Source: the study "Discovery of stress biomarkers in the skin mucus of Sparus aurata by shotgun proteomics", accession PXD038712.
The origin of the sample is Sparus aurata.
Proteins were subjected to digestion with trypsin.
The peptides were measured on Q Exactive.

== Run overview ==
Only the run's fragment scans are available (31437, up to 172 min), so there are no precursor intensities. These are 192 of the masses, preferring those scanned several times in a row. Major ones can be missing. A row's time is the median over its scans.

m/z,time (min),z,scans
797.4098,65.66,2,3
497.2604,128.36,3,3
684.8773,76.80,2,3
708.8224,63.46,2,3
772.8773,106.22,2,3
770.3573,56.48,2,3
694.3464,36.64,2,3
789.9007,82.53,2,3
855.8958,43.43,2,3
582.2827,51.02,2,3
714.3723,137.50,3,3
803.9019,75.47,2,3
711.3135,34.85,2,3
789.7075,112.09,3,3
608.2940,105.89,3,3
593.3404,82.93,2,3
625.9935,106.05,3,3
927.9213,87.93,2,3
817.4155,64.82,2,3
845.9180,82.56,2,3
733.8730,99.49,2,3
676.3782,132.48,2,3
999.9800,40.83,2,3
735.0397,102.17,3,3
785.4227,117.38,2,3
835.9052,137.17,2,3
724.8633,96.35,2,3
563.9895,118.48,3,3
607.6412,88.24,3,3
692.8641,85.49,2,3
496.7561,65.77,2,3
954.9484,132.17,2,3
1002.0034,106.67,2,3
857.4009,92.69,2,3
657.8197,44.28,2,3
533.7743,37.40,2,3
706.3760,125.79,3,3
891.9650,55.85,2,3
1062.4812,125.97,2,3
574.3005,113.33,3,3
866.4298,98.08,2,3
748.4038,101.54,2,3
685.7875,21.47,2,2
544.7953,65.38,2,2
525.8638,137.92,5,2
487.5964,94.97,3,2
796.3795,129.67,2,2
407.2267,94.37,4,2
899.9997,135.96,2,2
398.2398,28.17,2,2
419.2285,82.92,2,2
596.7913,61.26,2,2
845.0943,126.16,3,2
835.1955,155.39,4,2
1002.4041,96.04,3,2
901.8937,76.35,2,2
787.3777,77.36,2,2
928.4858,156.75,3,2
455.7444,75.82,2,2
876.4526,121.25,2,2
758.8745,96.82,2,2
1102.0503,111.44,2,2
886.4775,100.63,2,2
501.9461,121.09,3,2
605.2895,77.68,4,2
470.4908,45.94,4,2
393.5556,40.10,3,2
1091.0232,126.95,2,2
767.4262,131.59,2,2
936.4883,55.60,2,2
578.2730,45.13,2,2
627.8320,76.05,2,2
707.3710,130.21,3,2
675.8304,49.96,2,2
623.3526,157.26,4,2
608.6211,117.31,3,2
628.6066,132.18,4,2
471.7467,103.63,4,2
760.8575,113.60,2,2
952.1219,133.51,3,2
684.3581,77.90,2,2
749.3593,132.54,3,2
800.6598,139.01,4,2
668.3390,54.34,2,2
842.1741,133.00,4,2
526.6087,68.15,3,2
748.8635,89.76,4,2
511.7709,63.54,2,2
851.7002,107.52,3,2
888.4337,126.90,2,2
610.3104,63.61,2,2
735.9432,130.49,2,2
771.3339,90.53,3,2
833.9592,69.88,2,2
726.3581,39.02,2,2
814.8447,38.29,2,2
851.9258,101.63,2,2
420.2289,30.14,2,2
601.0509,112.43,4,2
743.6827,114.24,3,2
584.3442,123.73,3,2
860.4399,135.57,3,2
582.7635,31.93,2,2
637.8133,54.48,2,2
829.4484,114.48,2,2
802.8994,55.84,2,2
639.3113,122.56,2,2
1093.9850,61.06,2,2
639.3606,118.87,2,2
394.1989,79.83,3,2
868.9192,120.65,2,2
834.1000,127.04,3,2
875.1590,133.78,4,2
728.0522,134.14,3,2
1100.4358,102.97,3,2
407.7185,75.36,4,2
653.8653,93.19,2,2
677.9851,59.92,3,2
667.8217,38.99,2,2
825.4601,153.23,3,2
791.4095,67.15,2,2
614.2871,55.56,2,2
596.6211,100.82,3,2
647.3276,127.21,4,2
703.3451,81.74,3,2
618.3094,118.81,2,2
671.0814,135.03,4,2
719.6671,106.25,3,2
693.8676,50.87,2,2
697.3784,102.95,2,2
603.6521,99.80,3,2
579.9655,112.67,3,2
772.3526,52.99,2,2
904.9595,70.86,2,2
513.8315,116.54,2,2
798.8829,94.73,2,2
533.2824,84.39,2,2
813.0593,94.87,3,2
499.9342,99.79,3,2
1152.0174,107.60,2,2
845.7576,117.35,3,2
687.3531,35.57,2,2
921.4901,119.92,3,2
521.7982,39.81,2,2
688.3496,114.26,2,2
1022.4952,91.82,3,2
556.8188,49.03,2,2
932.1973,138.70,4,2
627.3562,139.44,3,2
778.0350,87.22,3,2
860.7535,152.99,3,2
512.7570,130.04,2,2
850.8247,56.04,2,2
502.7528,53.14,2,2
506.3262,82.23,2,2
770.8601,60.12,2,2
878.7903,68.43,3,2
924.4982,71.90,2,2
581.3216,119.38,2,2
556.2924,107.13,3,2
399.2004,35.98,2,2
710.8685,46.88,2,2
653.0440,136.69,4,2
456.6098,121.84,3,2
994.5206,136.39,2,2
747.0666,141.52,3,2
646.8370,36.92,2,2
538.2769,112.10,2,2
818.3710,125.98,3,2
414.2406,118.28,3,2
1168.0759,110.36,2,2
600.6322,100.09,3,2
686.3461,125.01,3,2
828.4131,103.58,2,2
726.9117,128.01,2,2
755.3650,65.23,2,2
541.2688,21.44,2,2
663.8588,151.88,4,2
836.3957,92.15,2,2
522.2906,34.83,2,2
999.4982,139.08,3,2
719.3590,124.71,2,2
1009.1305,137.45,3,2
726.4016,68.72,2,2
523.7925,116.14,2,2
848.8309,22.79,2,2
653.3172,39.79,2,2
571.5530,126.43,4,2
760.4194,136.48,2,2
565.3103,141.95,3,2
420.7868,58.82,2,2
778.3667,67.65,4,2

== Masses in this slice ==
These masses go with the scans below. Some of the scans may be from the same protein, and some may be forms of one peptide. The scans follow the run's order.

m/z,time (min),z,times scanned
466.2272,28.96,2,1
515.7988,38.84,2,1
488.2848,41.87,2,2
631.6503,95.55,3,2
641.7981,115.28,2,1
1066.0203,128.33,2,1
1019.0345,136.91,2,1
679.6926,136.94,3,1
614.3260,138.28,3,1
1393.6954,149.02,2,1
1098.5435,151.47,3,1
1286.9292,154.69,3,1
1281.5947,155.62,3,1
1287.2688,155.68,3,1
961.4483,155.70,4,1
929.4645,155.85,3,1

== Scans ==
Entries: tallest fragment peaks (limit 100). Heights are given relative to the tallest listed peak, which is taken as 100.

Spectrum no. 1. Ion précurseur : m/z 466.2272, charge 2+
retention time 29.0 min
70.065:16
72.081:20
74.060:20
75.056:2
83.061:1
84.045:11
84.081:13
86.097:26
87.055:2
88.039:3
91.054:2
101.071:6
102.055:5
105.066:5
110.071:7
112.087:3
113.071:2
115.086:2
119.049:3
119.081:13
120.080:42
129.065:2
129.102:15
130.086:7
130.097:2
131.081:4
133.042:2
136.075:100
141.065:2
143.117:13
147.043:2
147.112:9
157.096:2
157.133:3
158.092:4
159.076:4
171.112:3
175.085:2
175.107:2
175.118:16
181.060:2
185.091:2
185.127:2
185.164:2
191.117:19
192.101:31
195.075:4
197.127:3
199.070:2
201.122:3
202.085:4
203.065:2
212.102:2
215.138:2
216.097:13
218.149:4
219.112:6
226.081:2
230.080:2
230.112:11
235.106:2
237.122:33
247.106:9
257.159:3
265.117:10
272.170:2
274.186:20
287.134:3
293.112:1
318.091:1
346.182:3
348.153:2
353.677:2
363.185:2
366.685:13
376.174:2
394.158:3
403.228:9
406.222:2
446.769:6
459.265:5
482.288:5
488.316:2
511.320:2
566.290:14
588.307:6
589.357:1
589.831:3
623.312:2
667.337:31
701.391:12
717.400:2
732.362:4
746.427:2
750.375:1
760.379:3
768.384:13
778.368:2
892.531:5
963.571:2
What each peak is: 175.118: y1 +R, 274.186: y2 +V, 403.228: y3 +E, 566.290: y4 +Y, 667.337: y5 +T, 768.384: y6 +T, 265.117: b2 +YT, 158.092: y1-NH3, 257.159: y2-NH3, 750.375: y6-H2O, 247.106: b2-H2O, 348.153: b3-H2O, 237.122: a2, 394.158: int TYE, 72.081: V immonium, 74.060: T immonium, 84.045: E-H2O immonium, 102.055: E immonium, 112.087: R-NH3 immonium, 136.075: Y immonium
Candidate peptides: {"YTTYEVR": "90%"}
Protein: Sorting nexin 12 (SNX12, A0A671VAL4)

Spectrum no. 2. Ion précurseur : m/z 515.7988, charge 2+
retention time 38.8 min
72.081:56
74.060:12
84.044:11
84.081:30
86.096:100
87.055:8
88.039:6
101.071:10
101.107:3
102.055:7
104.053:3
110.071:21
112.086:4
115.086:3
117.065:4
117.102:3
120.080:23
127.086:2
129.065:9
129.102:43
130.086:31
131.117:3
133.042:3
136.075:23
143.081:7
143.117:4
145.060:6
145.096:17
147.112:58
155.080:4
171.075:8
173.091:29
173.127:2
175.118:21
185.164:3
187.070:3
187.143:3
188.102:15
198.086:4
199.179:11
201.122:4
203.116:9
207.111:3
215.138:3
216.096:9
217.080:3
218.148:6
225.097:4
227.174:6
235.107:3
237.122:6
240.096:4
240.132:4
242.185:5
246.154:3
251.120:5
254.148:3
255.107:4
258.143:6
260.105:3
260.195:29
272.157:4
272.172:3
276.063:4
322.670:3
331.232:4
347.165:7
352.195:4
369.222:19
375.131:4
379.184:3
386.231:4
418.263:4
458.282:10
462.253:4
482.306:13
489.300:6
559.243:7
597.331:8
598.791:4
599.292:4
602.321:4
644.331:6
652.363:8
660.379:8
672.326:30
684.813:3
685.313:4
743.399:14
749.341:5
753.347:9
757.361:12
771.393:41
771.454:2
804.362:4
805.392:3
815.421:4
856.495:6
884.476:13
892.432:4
What each peak is: 147.112: y1 +K, 260.195: y2 +L, 458.282: y8 2+, 559.243: b5, 672.326: b6 +L, 771.393: b7 +V, 884.476: b8 +L, 129.102: y1-H2O, 130.086: y1-NH3, 242.185: y2-H2O, 255.107: b2-NH3, 88.039: a1, 644.331: a6, 743.399: a7, 72.081: V immonium, 84.044: E-H2O immonium, 84.081: K-NH3 immonium, 86.096: L/I immonium, 101.107: K immonium, 102.055: E immonium, 112.086: R-NH3 immonium
Candidate peptides: {"DRAESLVLK": "99%"}
Protein: Actin-related protein 2/3 complex subunit 5 (ARPC5, A0A671W2C8)
Likely also present: TAVC[Carbamidomethyl]DIPPR, 2+, precursor 514.76. Ions: 173.091: b2, 175.118: y1, 272.157: b3, 272.172: y2, 369.222: y3, 482.306: y4, 597.331: y5, 757.361: y6

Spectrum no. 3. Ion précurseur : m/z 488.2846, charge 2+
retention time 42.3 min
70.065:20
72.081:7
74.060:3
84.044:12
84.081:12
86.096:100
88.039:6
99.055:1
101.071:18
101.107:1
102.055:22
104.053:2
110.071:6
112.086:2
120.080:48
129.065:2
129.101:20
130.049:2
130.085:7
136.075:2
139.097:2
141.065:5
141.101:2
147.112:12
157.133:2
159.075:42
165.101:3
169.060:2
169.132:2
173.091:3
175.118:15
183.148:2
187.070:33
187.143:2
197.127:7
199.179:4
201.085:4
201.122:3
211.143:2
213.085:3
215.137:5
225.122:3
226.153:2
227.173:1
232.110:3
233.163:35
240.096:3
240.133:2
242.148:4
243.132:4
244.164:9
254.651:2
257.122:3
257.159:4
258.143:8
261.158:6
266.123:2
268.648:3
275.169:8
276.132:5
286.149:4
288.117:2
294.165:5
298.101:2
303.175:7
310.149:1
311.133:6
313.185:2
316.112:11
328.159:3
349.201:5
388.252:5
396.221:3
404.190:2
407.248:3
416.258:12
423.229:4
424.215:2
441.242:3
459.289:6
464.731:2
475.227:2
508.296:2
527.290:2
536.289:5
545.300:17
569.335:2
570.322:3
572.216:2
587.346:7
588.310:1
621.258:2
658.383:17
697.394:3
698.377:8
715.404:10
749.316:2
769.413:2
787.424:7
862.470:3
What each peak is: 147.112: y1 +K, 275.169: y2 +Q, 388.252: y3 +I, 459.289: y4 +A, 587.346: y5 +Q, 715.404: y6 +Q, 862.470: y7 +F, 261.158: b2 +LF, 588.310: b5 +QQA, 129.101: y1-H2O, 130.085: y1-NH3, 257.159: y2-H2O, 258.143: y2-NH3, 570.322: y5-NH3, 698.377: y6-NH3, 423.229: y7-NH3 2+, 233.163: a2, 313.185: int QAI, 328.159: int QQA, 404.190: int FQQ, 441.242: int QQAI, 475.227: int FQQA, 84.044: Q-NH3 immonium, 84.081: K-NH3 immonium, 86.096: L/I immonium, 101.071: Q immonium, 101.107: K immonium, 120.080: F immonium
Candidate peptides: {"LFQQAIQK": "99%"}
Protein: Amine oxidase (LOC115589981, A0A671U7Z9)

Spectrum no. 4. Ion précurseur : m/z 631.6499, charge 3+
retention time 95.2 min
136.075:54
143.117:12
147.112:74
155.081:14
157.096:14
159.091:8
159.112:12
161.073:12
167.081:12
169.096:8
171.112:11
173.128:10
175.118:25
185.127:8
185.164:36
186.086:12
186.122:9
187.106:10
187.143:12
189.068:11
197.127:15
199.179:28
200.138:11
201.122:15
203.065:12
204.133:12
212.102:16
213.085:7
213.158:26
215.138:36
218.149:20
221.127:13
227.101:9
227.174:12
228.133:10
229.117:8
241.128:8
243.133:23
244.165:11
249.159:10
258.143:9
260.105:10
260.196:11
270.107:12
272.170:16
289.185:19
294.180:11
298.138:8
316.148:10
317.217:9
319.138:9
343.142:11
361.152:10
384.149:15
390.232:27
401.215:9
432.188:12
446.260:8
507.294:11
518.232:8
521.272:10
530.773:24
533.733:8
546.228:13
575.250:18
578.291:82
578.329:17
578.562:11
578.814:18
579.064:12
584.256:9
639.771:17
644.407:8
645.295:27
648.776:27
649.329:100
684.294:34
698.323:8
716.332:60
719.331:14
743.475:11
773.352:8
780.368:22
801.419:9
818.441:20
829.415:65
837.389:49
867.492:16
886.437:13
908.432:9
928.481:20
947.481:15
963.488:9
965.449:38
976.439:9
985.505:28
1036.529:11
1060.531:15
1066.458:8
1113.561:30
What each peak is: 147.112: y1 +K, 218.149: y2 +A, 289.185: y3 +A, 390.232: y4 +T, 521.272: y5 +M, 578.291: y6 +G, 649.329: y7 +A, 780.368: y8 +M, 837.389: y9 +G, 908.432: y10 +A, 965.449: y11 +G, 546.228: b5, 645.295: b6 +V, 716.332: b7 +A, 829.415: b8 +I, 928.481: b9 +V, 985.505: b10 +G, 1113.561: b12 +AG, 200.138: y2-H2O, 201.122: y2-NH3, 187.106: y4-NH3 2+, 698.323: b7-H2O, 518.232: a5, 801.419: a8, 143.117: int VA-CO, 157.096: int VG, 161.073: int GM-CO, 171.112: int VA, 185.127: int AI, 185.164: int IV-CO, 186.086: int GAG, 189.068: int GM, 213.158: int IV, 228.133: int VGA, 260.105: int AGM, 361.152: int AGMT, 136.075: Y immonium
Candidate peptides: {"GTSYHVAIVGAGMAGMTAAK": "99%"}
Protein: Amine oxidase (LOC115589981, A0A671U7Z9)

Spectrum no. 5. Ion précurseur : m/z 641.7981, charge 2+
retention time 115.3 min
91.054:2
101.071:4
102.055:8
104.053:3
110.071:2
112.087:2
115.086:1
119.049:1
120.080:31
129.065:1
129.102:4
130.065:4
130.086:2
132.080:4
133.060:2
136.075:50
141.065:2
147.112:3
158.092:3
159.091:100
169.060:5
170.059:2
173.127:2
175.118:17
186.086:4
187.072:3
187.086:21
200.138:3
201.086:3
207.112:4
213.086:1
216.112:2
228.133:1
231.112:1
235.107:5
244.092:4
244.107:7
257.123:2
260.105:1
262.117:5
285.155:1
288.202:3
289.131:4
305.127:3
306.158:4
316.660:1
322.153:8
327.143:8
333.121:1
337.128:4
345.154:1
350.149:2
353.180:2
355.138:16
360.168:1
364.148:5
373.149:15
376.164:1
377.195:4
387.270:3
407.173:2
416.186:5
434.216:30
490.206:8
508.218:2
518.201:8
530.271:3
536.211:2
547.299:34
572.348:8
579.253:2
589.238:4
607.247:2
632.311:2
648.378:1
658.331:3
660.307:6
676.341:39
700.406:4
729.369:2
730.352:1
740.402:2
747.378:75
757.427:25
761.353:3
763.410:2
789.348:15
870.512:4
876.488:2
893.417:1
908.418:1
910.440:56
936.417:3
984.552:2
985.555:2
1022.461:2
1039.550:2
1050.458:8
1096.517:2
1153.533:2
What each peak is: 175.118: y1 +R, 306.158: y2 +M, 377.195: y3 +A, 434.216: y4 +G, 547.299: y5 +L, 676.341: y6 +E, 747.378: y7 +A, 910.440: y8 +Y, 1096.517: y9 +W, 1153.533: y10 +G, 187.072: b2 +EG, 373.149: b3 +W, 536.211: b4 +Y, 607.247: b5 +A, 158.092: y1-NH3, 289.131: y2-NH3, 360.168: y3-NH3, 530.271: y5-NH3, 658.331: y6-H2O, 729.369: y7-H2O, 730.352: y7-NH3, 893.417: y8-NH3, 169.060: b2-H2O, 355.138: b3-H2O, 518.201: b4-H2O, 589.238: b5-H2O, 102.055: a1, 345.154: a3, 508.218: a4, 579.253: a5, 101.071: int GA-CO, 129.065: int GA, 201.086: int AE, 207.112: int YA-CO, 216.112: int GW-CO, 235.107: int YA, 244.107: int GW, 260.105: int GAM, 322.153: int WY-CO, 350.149: int WY, 364.148: int YAE, 104.053: M immonium, 112.087: R-NH3 immonium, 136.075: Y immonium, 159.091: W immonium
Candidate peptides: {"EGWYAELGAMR": "99%"}
Protein: Amine oxidase (LOC115589981, A0A671U7Z9)
Likely also present: DRGSPFEFNIGQGQVIR, 3+, precursor 640.67. Ions: 288.202: y2, 387.270: y3, 416.186: b4, 572.348: y5, 660.307: b6, 700.406: y6, 757.427: y7, 789.348: b7, 870.512: y8, 936.417: b8, 984.552: y9, 1050.458: b9

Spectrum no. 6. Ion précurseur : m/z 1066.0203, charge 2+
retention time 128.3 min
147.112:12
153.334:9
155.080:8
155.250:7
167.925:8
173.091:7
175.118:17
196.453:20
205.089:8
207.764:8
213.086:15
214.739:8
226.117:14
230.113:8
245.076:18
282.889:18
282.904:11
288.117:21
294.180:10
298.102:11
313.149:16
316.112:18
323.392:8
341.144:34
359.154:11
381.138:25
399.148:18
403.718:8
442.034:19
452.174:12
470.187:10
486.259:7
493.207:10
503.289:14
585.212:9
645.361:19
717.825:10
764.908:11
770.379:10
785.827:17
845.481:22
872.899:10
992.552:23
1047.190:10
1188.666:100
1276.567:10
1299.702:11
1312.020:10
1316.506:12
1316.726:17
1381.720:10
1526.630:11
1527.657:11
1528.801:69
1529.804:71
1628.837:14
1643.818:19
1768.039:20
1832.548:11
What each peak is: 175.118: y1 +R, 503.289: y4 +QVT, 645.361: y6 +AA, 845.481: y8 +SL, 992.552: y9 +F, 1188.666: y11 +PV, 1316.726: y12 +Q, 1528.801: y14 +PD, 764.908: y14 2+, 1643.818: y15 +D, 245.076: b2 +ED, 316.112: b3 +A, 486.259: y4-NH3, 1299.702: y12-NH3, 298.102: b3-H2O, 399.148: b4-H2O, 470.187: b5-H2O, 585.212: b6-H2O, 288.117: a3, 155.080: int AT-H2O, 173.091: int AT, 213.086: int DP, 226.117: int QP, 341.144: int PDQ, 359.154: int DATA, 1529.804: y14 isotope
Candidate peptides: {"EDATADPDQPVFSLAAQVTR": "99%"}
Protein: Probable cytosolic iron-sulfur protein assembly protein CIAO1 (CIAO1, A0A671XZ00)

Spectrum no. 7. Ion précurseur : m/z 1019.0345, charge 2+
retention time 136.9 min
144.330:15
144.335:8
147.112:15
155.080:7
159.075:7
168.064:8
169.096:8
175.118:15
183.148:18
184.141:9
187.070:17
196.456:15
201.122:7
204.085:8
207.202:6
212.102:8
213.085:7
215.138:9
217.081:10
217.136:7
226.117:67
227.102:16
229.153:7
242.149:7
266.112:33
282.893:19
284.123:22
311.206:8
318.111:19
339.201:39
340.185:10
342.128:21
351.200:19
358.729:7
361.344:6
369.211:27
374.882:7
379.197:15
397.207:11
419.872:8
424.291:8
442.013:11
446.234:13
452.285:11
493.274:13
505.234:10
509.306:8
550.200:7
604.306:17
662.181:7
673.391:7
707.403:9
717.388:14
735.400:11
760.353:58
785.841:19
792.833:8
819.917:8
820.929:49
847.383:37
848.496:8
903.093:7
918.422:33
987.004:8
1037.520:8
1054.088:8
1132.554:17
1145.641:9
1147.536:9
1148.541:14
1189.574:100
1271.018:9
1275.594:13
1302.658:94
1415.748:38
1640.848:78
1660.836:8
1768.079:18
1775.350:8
What each peak is: 175.118: y1 +R, 505.234: y5, 760.353: y8 +PGT, 847.383: y9 +S, 918.422: y10 +A, 1132.554: y12 +LT, 1189.574: y13 +G, 1302.658: y14 +L, 1415.748: y15 +I, 1640.848: y17 +PQ, 820.929: y17 2+, 187.070: b2 +EG, 284.123: b3 +P, 397.207: b4 +L, 735.400: b7 +PQI, 266.112: b3-H2O, 379.197: b4-H2O, 604.306: b6-H2O, 717.388: b7-H2O, 159.075: a2, 369.211: a4, 707.403: a7, 155.080: int GP, 215.138: int LT, 217.081: int ES, 226.117: int PQ, 242.149: int QI, 339.201: int LPQ, 452.285: int LPQI, 509.306: int PQILG
Candidate peptides: {"EGPLPQILGLTASPGTGGESR": "99%"}
Protein: RNA helicase (DHX58, A0A671XPU7)

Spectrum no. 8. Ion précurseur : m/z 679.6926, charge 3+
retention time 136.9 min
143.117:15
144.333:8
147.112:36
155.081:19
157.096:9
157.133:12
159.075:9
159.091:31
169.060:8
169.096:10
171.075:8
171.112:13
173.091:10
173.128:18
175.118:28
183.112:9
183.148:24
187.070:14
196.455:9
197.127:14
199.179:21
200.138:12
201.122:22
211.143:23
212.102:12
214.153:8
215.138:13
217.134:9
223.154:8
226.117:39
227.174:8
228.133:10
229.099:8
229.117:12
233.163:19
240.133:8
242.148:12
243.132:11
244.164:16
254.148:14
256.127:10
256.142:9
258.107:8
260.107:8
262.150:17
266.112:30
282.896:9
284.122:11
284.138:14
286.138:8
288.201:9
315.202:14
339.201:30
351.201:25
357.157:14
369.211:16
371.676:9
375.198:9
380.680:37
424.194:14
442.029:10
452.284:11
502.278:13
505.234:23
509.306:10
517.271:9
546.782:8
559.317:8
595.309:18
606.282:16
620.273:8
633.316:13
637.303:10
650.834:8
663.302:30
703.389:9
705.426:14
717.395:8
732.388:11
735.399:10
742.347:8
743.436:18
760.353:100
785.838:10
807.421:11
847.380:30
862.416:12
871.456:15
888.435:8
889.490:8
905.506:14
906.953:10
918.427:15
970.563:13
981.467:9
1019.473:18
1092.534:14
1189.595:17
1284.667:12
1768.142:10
Same neutral mass as scan 7, in a different charge state and at about the same time. Shared peaks include that scan's b2, b3, b7, y1, y5, y8, y9 and y10.
What each peak is: 175.118: y1 +R, 262.150: y2 +S, 505.234: y5 +GGE, 606.282: y6 +T, 663.302: y7 +G, 760.353: y8 +P, 380.680: y8 2+, 847.380: y9 +S, 424.194: y9 2+, 918.427: y10 +A, 1019.473: y11 +T, 187.070: b2 +EG, 284.122: b3 +P, 735.399: b7, 905.506: b9 +LG, 742.347: y8-H2O, 371.676: y8-H2O 2+, 169.060: b2-H2O, 266.112: b3-H2O, 717.395: b7-H2O, 159.075: a2, 256.127: a3, 339.201: int LPQ, 452.284: int LPQI, 509.306: int PQILG
Candidate peptides: {"EGPLPQILGLTASPGTGGESR": "99%"}
Protein: RNA helicase (DHX58, A0A671XPU7)

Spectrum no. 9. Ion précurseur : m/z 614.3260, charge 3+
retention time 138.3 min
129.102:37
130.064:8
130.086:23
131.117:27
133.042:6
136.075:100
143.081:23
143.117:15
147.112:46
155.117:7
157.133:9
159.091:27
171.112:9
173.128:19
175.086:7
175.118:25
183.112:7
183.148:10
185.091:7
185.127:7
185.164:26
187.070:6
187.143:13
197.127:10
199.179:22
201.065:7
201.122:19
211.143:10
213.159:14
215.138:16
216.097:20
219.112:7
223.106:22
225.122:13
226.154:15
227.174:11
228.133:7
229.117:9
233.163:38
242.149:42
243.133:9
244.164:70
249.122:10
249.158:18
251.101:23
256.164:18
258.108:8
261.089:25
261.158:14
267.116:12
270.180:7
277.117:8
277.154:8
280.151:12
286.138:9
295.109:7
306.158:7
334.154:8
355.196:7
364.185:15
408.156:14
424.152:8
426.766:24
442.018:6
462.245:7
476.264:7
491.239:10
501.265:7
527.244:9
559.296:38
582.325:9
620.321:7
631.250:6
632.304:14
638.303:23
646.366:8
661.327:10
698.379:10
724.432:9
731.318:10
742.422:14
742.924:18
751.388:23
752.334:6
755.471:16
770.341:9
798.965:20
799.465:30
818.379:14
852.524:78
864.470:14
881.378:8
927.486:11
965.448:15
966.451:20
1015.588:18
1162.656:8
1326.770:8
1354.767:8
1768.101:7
What each peak is: 147.112: y1 +K, 755.471: y6, 852.524: y7 +P, 426.766: y7 2+, 1015.588: y8 +Y, 1162.656: y9 +F, 143.081: b2 +AA, 256.164: b3 +L, 129.102: y1-H2O, 130.086: y1-NH3, 408.156: int MEF, 424.152: int YME, 136.075: Y immonium
Candidate peptides: {"AALYMEFYPPLRIEK": "99%"}
Protein: Amine oxidase (LOC115589981, A0A671U7Z9)

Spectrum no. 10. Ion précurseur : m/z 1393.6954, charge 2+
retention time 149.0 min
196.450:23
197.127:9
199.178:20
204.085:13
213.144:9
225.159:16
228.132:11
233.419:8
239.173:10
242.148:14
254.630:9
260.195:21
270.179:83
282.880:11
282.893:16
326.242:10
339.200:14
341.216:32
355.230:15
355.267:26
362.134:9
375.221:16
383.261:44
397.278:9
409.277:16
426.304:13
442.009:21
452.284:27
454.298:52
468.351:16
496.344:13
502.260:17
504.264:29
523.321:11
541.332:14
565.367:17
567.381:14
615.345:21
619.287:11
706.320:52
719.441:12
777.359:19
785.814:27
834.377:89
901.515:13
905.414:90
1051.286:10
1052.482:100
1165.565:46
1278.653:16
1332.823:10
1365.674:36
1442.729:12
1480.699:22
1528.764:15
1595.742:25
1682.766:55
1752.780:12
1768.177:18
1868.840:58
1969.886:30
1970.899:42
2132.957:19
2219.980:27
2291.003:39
What each peak is: 260.195: y2 +LK, 375.221: y3 +D, 504.264: y4 +E, 619.287: y5 +D, 706.320: y6 +S, 777.359: y7 +A, 834.377: y8 +G, 905.414: y9 +A, 1052.482: y10 +F, 1165.565: y11 +L, 1278.653: y12 +L, 1365.674: y13 +S, 1480.699: y14 +D, 1595.742: y15 +D, 1682.766: y16 +S, 1868.840: y17 +W, 1969.886: y18 +T, 2132.957: y19 +Y, 2219.980: y20 +S, 2291.003: y21 +A, 270.179: b3 +IGV, 383.261: b4 +L, 496.344: b5 +L, 567.381: b6 +A, 355.267: a4, 468.351: a5, 326.242: int VLL, 397.278: int VLLA, 1970.899: y18 isotope
Candidate peptides: {"IGVLLASYTWSDDSLLFAGASDEDLK": "99%"}
Protein: Amine oxidase (LOC115589981, A0A671U7Z9)

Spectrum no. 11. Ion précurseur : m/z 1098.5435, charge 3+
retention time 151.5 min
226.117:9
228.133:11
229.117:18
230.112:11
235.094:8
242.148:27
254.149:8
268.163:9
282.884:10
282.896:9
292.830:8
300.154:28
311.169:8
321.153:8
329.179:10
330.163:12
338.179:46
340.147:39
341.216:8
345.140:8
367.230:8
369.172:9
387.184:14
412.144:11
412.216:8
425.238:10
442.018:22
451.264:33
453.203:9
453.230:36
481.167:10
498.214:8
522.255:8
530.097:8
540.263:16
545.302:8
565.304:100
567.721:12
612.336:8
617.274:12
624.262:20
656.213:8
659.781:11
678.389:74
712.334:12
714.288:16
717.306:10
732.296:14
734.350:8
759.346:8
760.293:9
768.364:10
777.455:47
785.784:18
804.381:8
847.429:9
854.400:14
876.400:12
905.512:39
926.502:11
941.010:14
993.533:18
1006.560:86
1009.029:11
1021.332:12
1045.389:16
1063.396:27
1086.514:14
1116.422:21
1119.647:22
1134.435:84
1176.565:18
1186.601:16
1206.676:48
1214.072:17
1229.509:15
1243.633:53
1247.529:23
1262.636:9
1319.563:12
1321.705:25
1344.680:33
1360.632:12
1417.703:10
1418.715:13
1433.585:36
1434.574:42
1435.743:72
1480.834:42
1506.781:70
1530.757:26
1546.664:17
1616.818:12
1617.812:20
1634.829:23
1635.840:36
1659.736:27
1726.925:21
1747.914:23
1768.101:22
What each peak is: 338.179: y2 +YR, 451.264: y3 +L, 565.304: y4 +N, 678.389: y5 +I, 777.455: y6 +V, 905.512: y7 +Q, 1006.560: y8 +T, 1119.647: y9 +L, 1206.676: y10 +S, 1321.705: y11 +D, 1435.743: y12 +N, 1506.781: y13 +A, 1634.829: y14 +Q, 1747.914: y15 +L, 387.184: b4, 617.274: b6 +TE, 732.296: b7 +D, 1063.396: b10 +SDE, 1134.435: b11 +A, 1247.529: b12 +L, 1433.585: b14 +AD, 1546.664: b15 +I, 1659.736: b16 +L, 321.153: y2-NH3, 1418.715: y12-NH3, 1616.818: y14-H2O, 1617.812: y14-NH3, 254.149: b3-H2O, 369.172: b4-H2O, 714.288: b7-H2O, 1045.389: b10-H2O, 1116.422: b11-H2O, 1229.509: b12-H2O, 228.133: int QV, 229.117: int DI, 230.112: int TQ, 242.148: int LQ, 300.154: int LAD, 311.169: int TQV-H2O, 329.179: int TQV, 341.216: int QVI, 1635.840: y14 isotope
Candidate peptides: {"LASDTEDSDEALADILQANDSLTQVINLYR": "99%"}
Protein: Golgi-associated, gamma adaptin ear containing, ARF binding protein 1 (GGA1, A0A671XJN3)

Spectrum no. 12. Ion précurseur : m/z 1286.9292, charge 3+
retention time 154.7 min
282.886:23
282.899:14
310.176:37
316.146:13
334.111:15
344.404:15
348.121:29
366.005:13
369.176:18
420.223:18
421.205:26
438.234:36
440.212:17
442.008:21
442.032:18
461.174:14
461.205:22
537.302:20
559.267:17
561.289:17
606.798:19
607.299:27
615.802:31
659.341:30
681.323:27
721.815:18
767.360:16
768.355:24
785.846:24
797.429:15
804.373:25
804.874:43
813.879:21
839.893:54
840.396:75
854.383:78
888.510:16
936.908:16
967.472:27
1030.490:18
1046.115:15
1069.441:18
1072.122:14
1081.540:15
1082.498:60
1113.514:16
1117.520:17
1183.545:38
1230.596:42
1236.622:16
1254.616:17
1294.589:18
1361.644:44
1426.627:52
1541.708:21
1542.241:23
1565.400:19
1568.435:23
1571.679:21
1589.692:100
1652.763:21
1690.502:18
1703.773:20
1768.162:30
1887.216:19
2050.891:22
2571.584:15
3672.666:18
What each peak is: 310.176: y2 +YK, 438.234: y3 +Q, 537.302: y4 +V, 767.360: y6 +DD, 854.383: y7 +S, 967.472: y8 +I, 1082.498: y9 +D, 1183.545: y10 +T, 1426.627: y12 +DQ, 1589.692: y13 +Y, 659.341: b6, 1030.490: b9 +NEQ, 1117.520: b10 +S, 1230.596: b11 +L, 1361.644: b12 +M, 420.223: y3-H2O, 421.205: y3-NH3, 1294.589: y11-NH3, 1571.679: y13-H2O, 369.176: b4-CH4SO, 348.121: int SEM, 461.205: int LSEM
Candidate peptides: {"M[Oxidation]IGDLLNEQSLMYTALSEMIYDQTDISDDVQYK": "90%"}
Protein: Amine oxidase (LOC115589981, A0A671U7Z9)

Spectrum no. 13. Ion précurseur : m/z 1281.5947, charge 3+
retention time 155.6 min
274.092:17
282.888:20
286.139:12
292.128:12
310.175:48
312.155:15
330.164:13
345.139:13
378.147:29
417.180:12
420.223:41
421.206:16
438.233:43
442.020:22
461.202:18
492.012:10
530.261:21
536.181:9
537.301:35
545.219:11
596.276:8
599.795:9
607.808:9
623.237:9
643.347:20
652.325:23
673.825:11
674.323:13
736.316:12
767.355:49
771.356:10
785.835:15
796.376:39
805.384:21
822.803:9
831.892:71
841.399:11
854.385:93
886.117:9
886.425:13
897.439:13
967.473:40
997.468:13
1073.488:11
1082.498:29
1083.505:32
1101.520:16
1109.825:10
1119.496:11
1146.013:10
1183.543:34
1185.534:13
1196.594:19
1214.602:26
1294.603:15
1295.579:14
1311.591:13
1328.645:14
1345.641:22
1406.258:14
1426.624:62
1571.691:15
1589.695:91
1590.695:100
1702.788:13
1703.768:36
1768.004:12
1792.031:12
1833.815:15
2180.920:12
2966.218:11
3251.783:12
Against scan 12, the neutral mass is about 16.00 Da lighter. Recurring here: scan 12's y4, y6, y7, y8, y9, y10, y12 and y13. Shifted by that mass: scan 12's b6 to 643.347, b10 to 1101.520, b11 to 1214.602, b12 to 1345.641.
What each peak is: 310.175: y2 +YK, 438.233: y3 +Q, 537.301: y4 +V, 652.325: y5 +D, 767.355: y6 +D, 854.385: y7 +S, 967.473: y8 +I, 1082.498: y9 +D, 1183.543: y10 +T, 1311.591: y11 +Q, 1426.624: y12 +D, 1589.695: y13 +Y, 1702.788: y14 +I, 1833.815: y15 +M, 417.180: b4, 530.261: b5 +L, 643.347: b6 +L, 886.425: b8 +NE, 1101.520: b10 +QS, 1214.602: b11 +L, 1345.641: b12 +M, 420.223: y3-H2O, 421.206: y3-NH3, 1571.691: y13-H2O, 1073.488: y18-NH3 2+, 997.468: b9-NH3, 1083.505: b10-H2O, 1196.594: b11-H2O, 286.139: int IGD, 292.128: int QY, 312.155: int LSE-H2O, 330.164: int LSE, 345.139: int EQS, 461.202: int LSEM, 1590.695: y13 isotope
Candidate peptides: {"MIGDLLNEQSLMYTALSEMIYDQTDISDDVQYK": "99%"}
Protein: Amine oxidase (LOC115589981, A0A671U7Z9)

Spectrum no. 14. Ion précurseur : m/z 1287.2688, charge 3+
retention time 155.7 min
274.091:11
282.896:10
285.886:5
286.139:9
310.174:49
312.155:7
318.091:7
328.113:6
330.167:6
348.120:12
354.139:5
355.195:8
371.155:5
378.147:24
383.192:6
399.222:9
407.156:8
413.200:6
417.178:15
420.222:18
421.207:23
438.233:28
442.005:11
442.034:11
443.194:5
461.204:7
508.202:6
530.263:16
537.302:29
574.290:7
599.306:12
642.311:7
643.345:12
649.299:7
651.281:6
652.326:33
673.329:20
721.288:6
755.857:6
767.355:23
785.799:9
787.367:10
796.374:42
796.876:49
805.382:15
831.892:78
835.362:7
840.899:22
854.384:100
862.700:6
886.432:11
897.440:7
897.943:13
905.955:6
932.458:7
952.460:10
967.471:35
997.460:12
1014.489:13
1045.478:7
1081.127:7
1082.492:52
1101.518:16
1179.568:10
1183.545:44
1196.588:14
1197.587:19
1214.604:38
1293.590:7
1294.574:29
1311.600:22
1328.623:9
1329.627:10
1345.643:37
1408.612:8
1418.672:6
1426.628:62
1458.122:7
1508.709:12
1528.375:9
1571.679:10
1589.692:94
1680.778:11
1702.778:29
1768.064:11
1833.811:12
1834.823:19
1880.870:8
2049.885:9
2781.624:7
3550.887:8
What each peak is: 310.174: y2 +YK, 438.233: y3 +Q, 537.302: y4 +V, 652.326: y5 +D, 767.355: y6 +D, 854.384: y7 +S, 967.471: y8 +I, 1082.492: y9 +D, 1183.545: y10 +T, 1311.600: y11 +Q, 1426.628: y12 +D, 1589.692: y13 +Y, 1702.778: y14 +I, 417.178: b4, 530.263: b5 +L, 643.345: b6 +L, 886.432: b8 +NE, 1014.489: b9 +Q, 1101.518: b10 +S, 1214.604: b11 +L, 1345.643: b12 +M, 1508.709: b13 +Y, 1680.778: b15 +TA, 420.222: y3-H2O, 421.207: y3-NH3, 1293.590: y11-H2O, 1294.574: y11-NH3, 1408.612: y12-H2O, 1571.679: y13-H2O, 997.460: b9-NH3, 1196.588: b11-H2O, 1197.587: b11-NH3, 1328.623: b12-NH3, 286.139: int IGD, 312.155: int LSE-H2O, 318.091: int SDD, 330.167: int LSE, 399.222: int IGDL, 407.156: int YDQ, 508.202: int YDQT, 1329.627: b12-NH3 isotope
Candidate peptides: {"MIGDLLNEQSLMYTALSEM[Oxidation]IYDQTDISDDVQYK via the M+1 peak": "99%"}
Protein: Amine oxidase (LOC115589981, A0A671U7Z9)

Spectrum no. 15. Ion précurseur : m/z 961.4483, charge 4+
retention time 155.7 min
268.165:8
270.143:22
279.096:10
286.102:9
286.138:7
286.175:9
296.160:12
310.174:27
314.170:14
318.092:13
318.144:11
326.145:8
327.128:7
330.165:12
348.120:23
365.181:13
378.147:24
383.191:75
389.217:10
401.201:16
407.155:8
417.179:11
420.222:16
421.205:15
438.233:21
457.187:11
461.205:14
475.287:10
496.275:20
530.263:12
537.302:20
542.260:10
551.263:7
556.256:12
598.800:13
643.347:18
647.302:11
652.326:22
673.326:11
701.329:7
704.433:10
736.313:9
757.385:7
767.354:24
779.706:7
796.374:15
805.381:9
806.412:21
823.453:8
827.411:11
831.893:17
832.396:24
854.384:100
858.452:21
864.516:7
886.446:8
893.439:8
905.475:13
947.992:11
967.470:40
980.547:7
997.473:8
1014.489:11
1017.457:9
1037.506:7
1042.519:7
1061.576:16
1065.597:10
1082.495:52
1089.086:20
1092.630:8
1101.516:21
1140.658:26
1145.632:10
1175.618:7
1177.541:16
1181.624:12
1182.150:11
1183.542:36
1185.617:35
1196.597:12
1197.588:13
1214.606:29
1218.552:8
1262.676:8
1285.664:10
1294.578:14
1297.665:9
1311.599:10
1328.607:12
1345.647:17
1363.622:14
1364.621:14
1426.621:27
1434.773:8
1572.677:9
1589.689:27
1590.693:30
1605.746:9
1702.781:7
The same neutral mass as scan 13, at another charge and at about the same time. Shared peaks include scan 13's y7, y8, y9, y10, y11, y12, y13 and y14.
What each peak is: 310.174: y2 +YK, 438.233: y3 +Q, 537.302: y4 +V, 652.326: y5 +D, 767.354: y6 +D, 854.384: y7 +S, 967.470: y8 +I, 1082.495: y9 +D, 1183.542: y10 +T, 1311.599: y11 +Q, 1426.621: y12 +D, 1589.689: y13 +Y, 1702.781: y14 +I, 417.179: b4, 530.263: b5 +L, 643.347: b6 +L, 757.385: b7 +N, 1014.489: b9 +EQ, 1101.516: b10 +S, 1214.606: b11 +L, 1345.647: b12 +M, 420.222: y3-H2O, 421.205: y3-NH3, 1294.578: y11-NH3, 647.302: y11-H2O 2+, 1572.677: y13-NH3, 1196.597: b11-H2O, 1197.588: b11-NH3, 1328.607: b12-NH3, 268.165: int TAL-H2O, 279.096: int YD, 286.138: int IGD, 286.175: int TAL, 318.092: int SDD, 330.165: int LSE, 348.120: int SEM, 401.201: int ALSE, 407.155: int YDQ, 461.205: int LSEM, 1590.693: y13 isotope
Candidate peptides: {"MIGDLLNEQSLMYTALSEMIYDQTDISDDVQYK": "99%"}
Protein: Amine oxidase (LOC115589981, A0A671U7Z9)
Likely also present: GLAFIQDPDGYWIEILSPNNMVSITS, 3+, precursor 960.81. Ions: 389.217: b4, 1177.541: b11, 1363.622: b12, 1605.746: b14

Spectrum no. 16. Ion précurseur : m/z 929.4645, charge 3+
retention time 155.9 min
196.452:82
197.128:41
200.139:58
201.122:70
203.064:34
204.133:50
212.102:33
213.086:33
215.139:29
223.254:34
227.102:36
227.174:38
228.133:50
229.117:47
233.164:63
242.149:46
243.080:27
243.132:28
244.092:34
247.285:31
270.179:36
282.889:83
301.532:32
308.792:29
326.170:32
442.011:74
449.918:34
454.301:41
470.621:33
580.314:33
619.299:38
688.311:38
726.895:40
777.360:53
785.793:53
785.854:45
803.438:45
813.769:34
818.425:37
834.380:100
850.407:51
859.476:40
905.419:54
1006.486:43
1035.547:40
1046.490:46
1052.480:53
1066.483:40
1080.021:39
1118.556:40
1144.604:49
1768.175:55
The same neutral mass as scan 10, in a different charge state, but 7 min later. Recurring here: scan 10's b3, y5, y7, y8, y9 and y10.
What each peak is: 619.299: y5, 777.360: y7 +AS, 834.380: y8 +G, 905.419: y9 +A, 1052.480: y10 +F, 270.179: b3 +IGV, 688.311: y6-H2O
Candidate peptides: {"IGVLLASYTWSDDSLLFAGASDEDLK": "60%"}
Protein: Amine oxidase (LOC115589981, A0A671U7Z9), if the peptide is right

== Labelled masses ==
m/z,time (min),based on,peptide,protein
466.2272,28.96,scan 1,YTTYEVR,SNX12
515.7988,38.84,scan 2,DRAESLVLK,ARPC5
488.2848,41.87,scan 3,LFQQAIQK,Amine oxidase (A0A671U7Z9)
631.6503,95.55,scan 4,GTSYHVAIVGAGMAGMTAAK,Amine oxidase (A0A671U7Z9)
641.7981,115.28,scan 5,EGWYAELGAMR,Amine oxidase (A0A671U7Z9)
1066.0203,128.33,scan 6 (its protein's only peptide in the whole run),EDATADPDQPVFSLAAQVTR,CIAO1 (rests on one peptide)
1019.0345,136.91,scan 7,EGPLPQILGLTASPGTGGESR,DHX58
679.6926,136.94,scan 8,EGPLPQILGLTASPGTGGESR,DHX58
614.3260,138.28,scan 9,AALYMEFYPPLRIEK,Amine oxidase (A0A671U7Z9)
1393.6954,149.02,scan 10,IGVLLASYTWSDDSLLFAGASDEDLK,Amine oxidase (A0A671U7Z9)
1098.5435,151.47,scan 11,LASDTEDSDEALADILQANDSLTQVINLYR,GGA1
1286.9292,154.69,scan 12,M[Oxidation]IGDLLNEQSLMYTALSEMIYDQTDISDDVQYK,Amine oxidase (A0A671U7Z9)
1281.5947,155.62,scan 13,MIGDLLNEQSLMYTALSEMIYDQTDISDDVQYK,Amine oxidase (A0A671U7Z9)
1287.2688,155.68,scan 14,MIGDLLNEQSLMYTALSEM[Oxidation]IYDQTDISDDVQYK via the M+1 peak,Amine oxidase (A0A671U7Z9)
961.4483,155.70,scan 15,MIGDLLNEQSLMYTALSEMIYDQTDISDDVQYK,Amine oxidase (A0A671U7Z9)
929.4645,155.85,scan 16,IGVLLASYTWSDDSLLFAGASDEDLK (uncertain),"Amine oxidase (A0A671U7Z9), if the peptide is right"

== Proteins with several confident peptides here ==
- Scans 3, 4, 5, 9, 10, 12, 13, 14 and 15: 6 peptides of Amine oxidase (LOC115589981, A0A671U7Z9). These scans cover residues 72-91, 121-131, 197-204, 243-275, 341-355 and 411-436 of its 542 residues. Scan 16 may belong here too.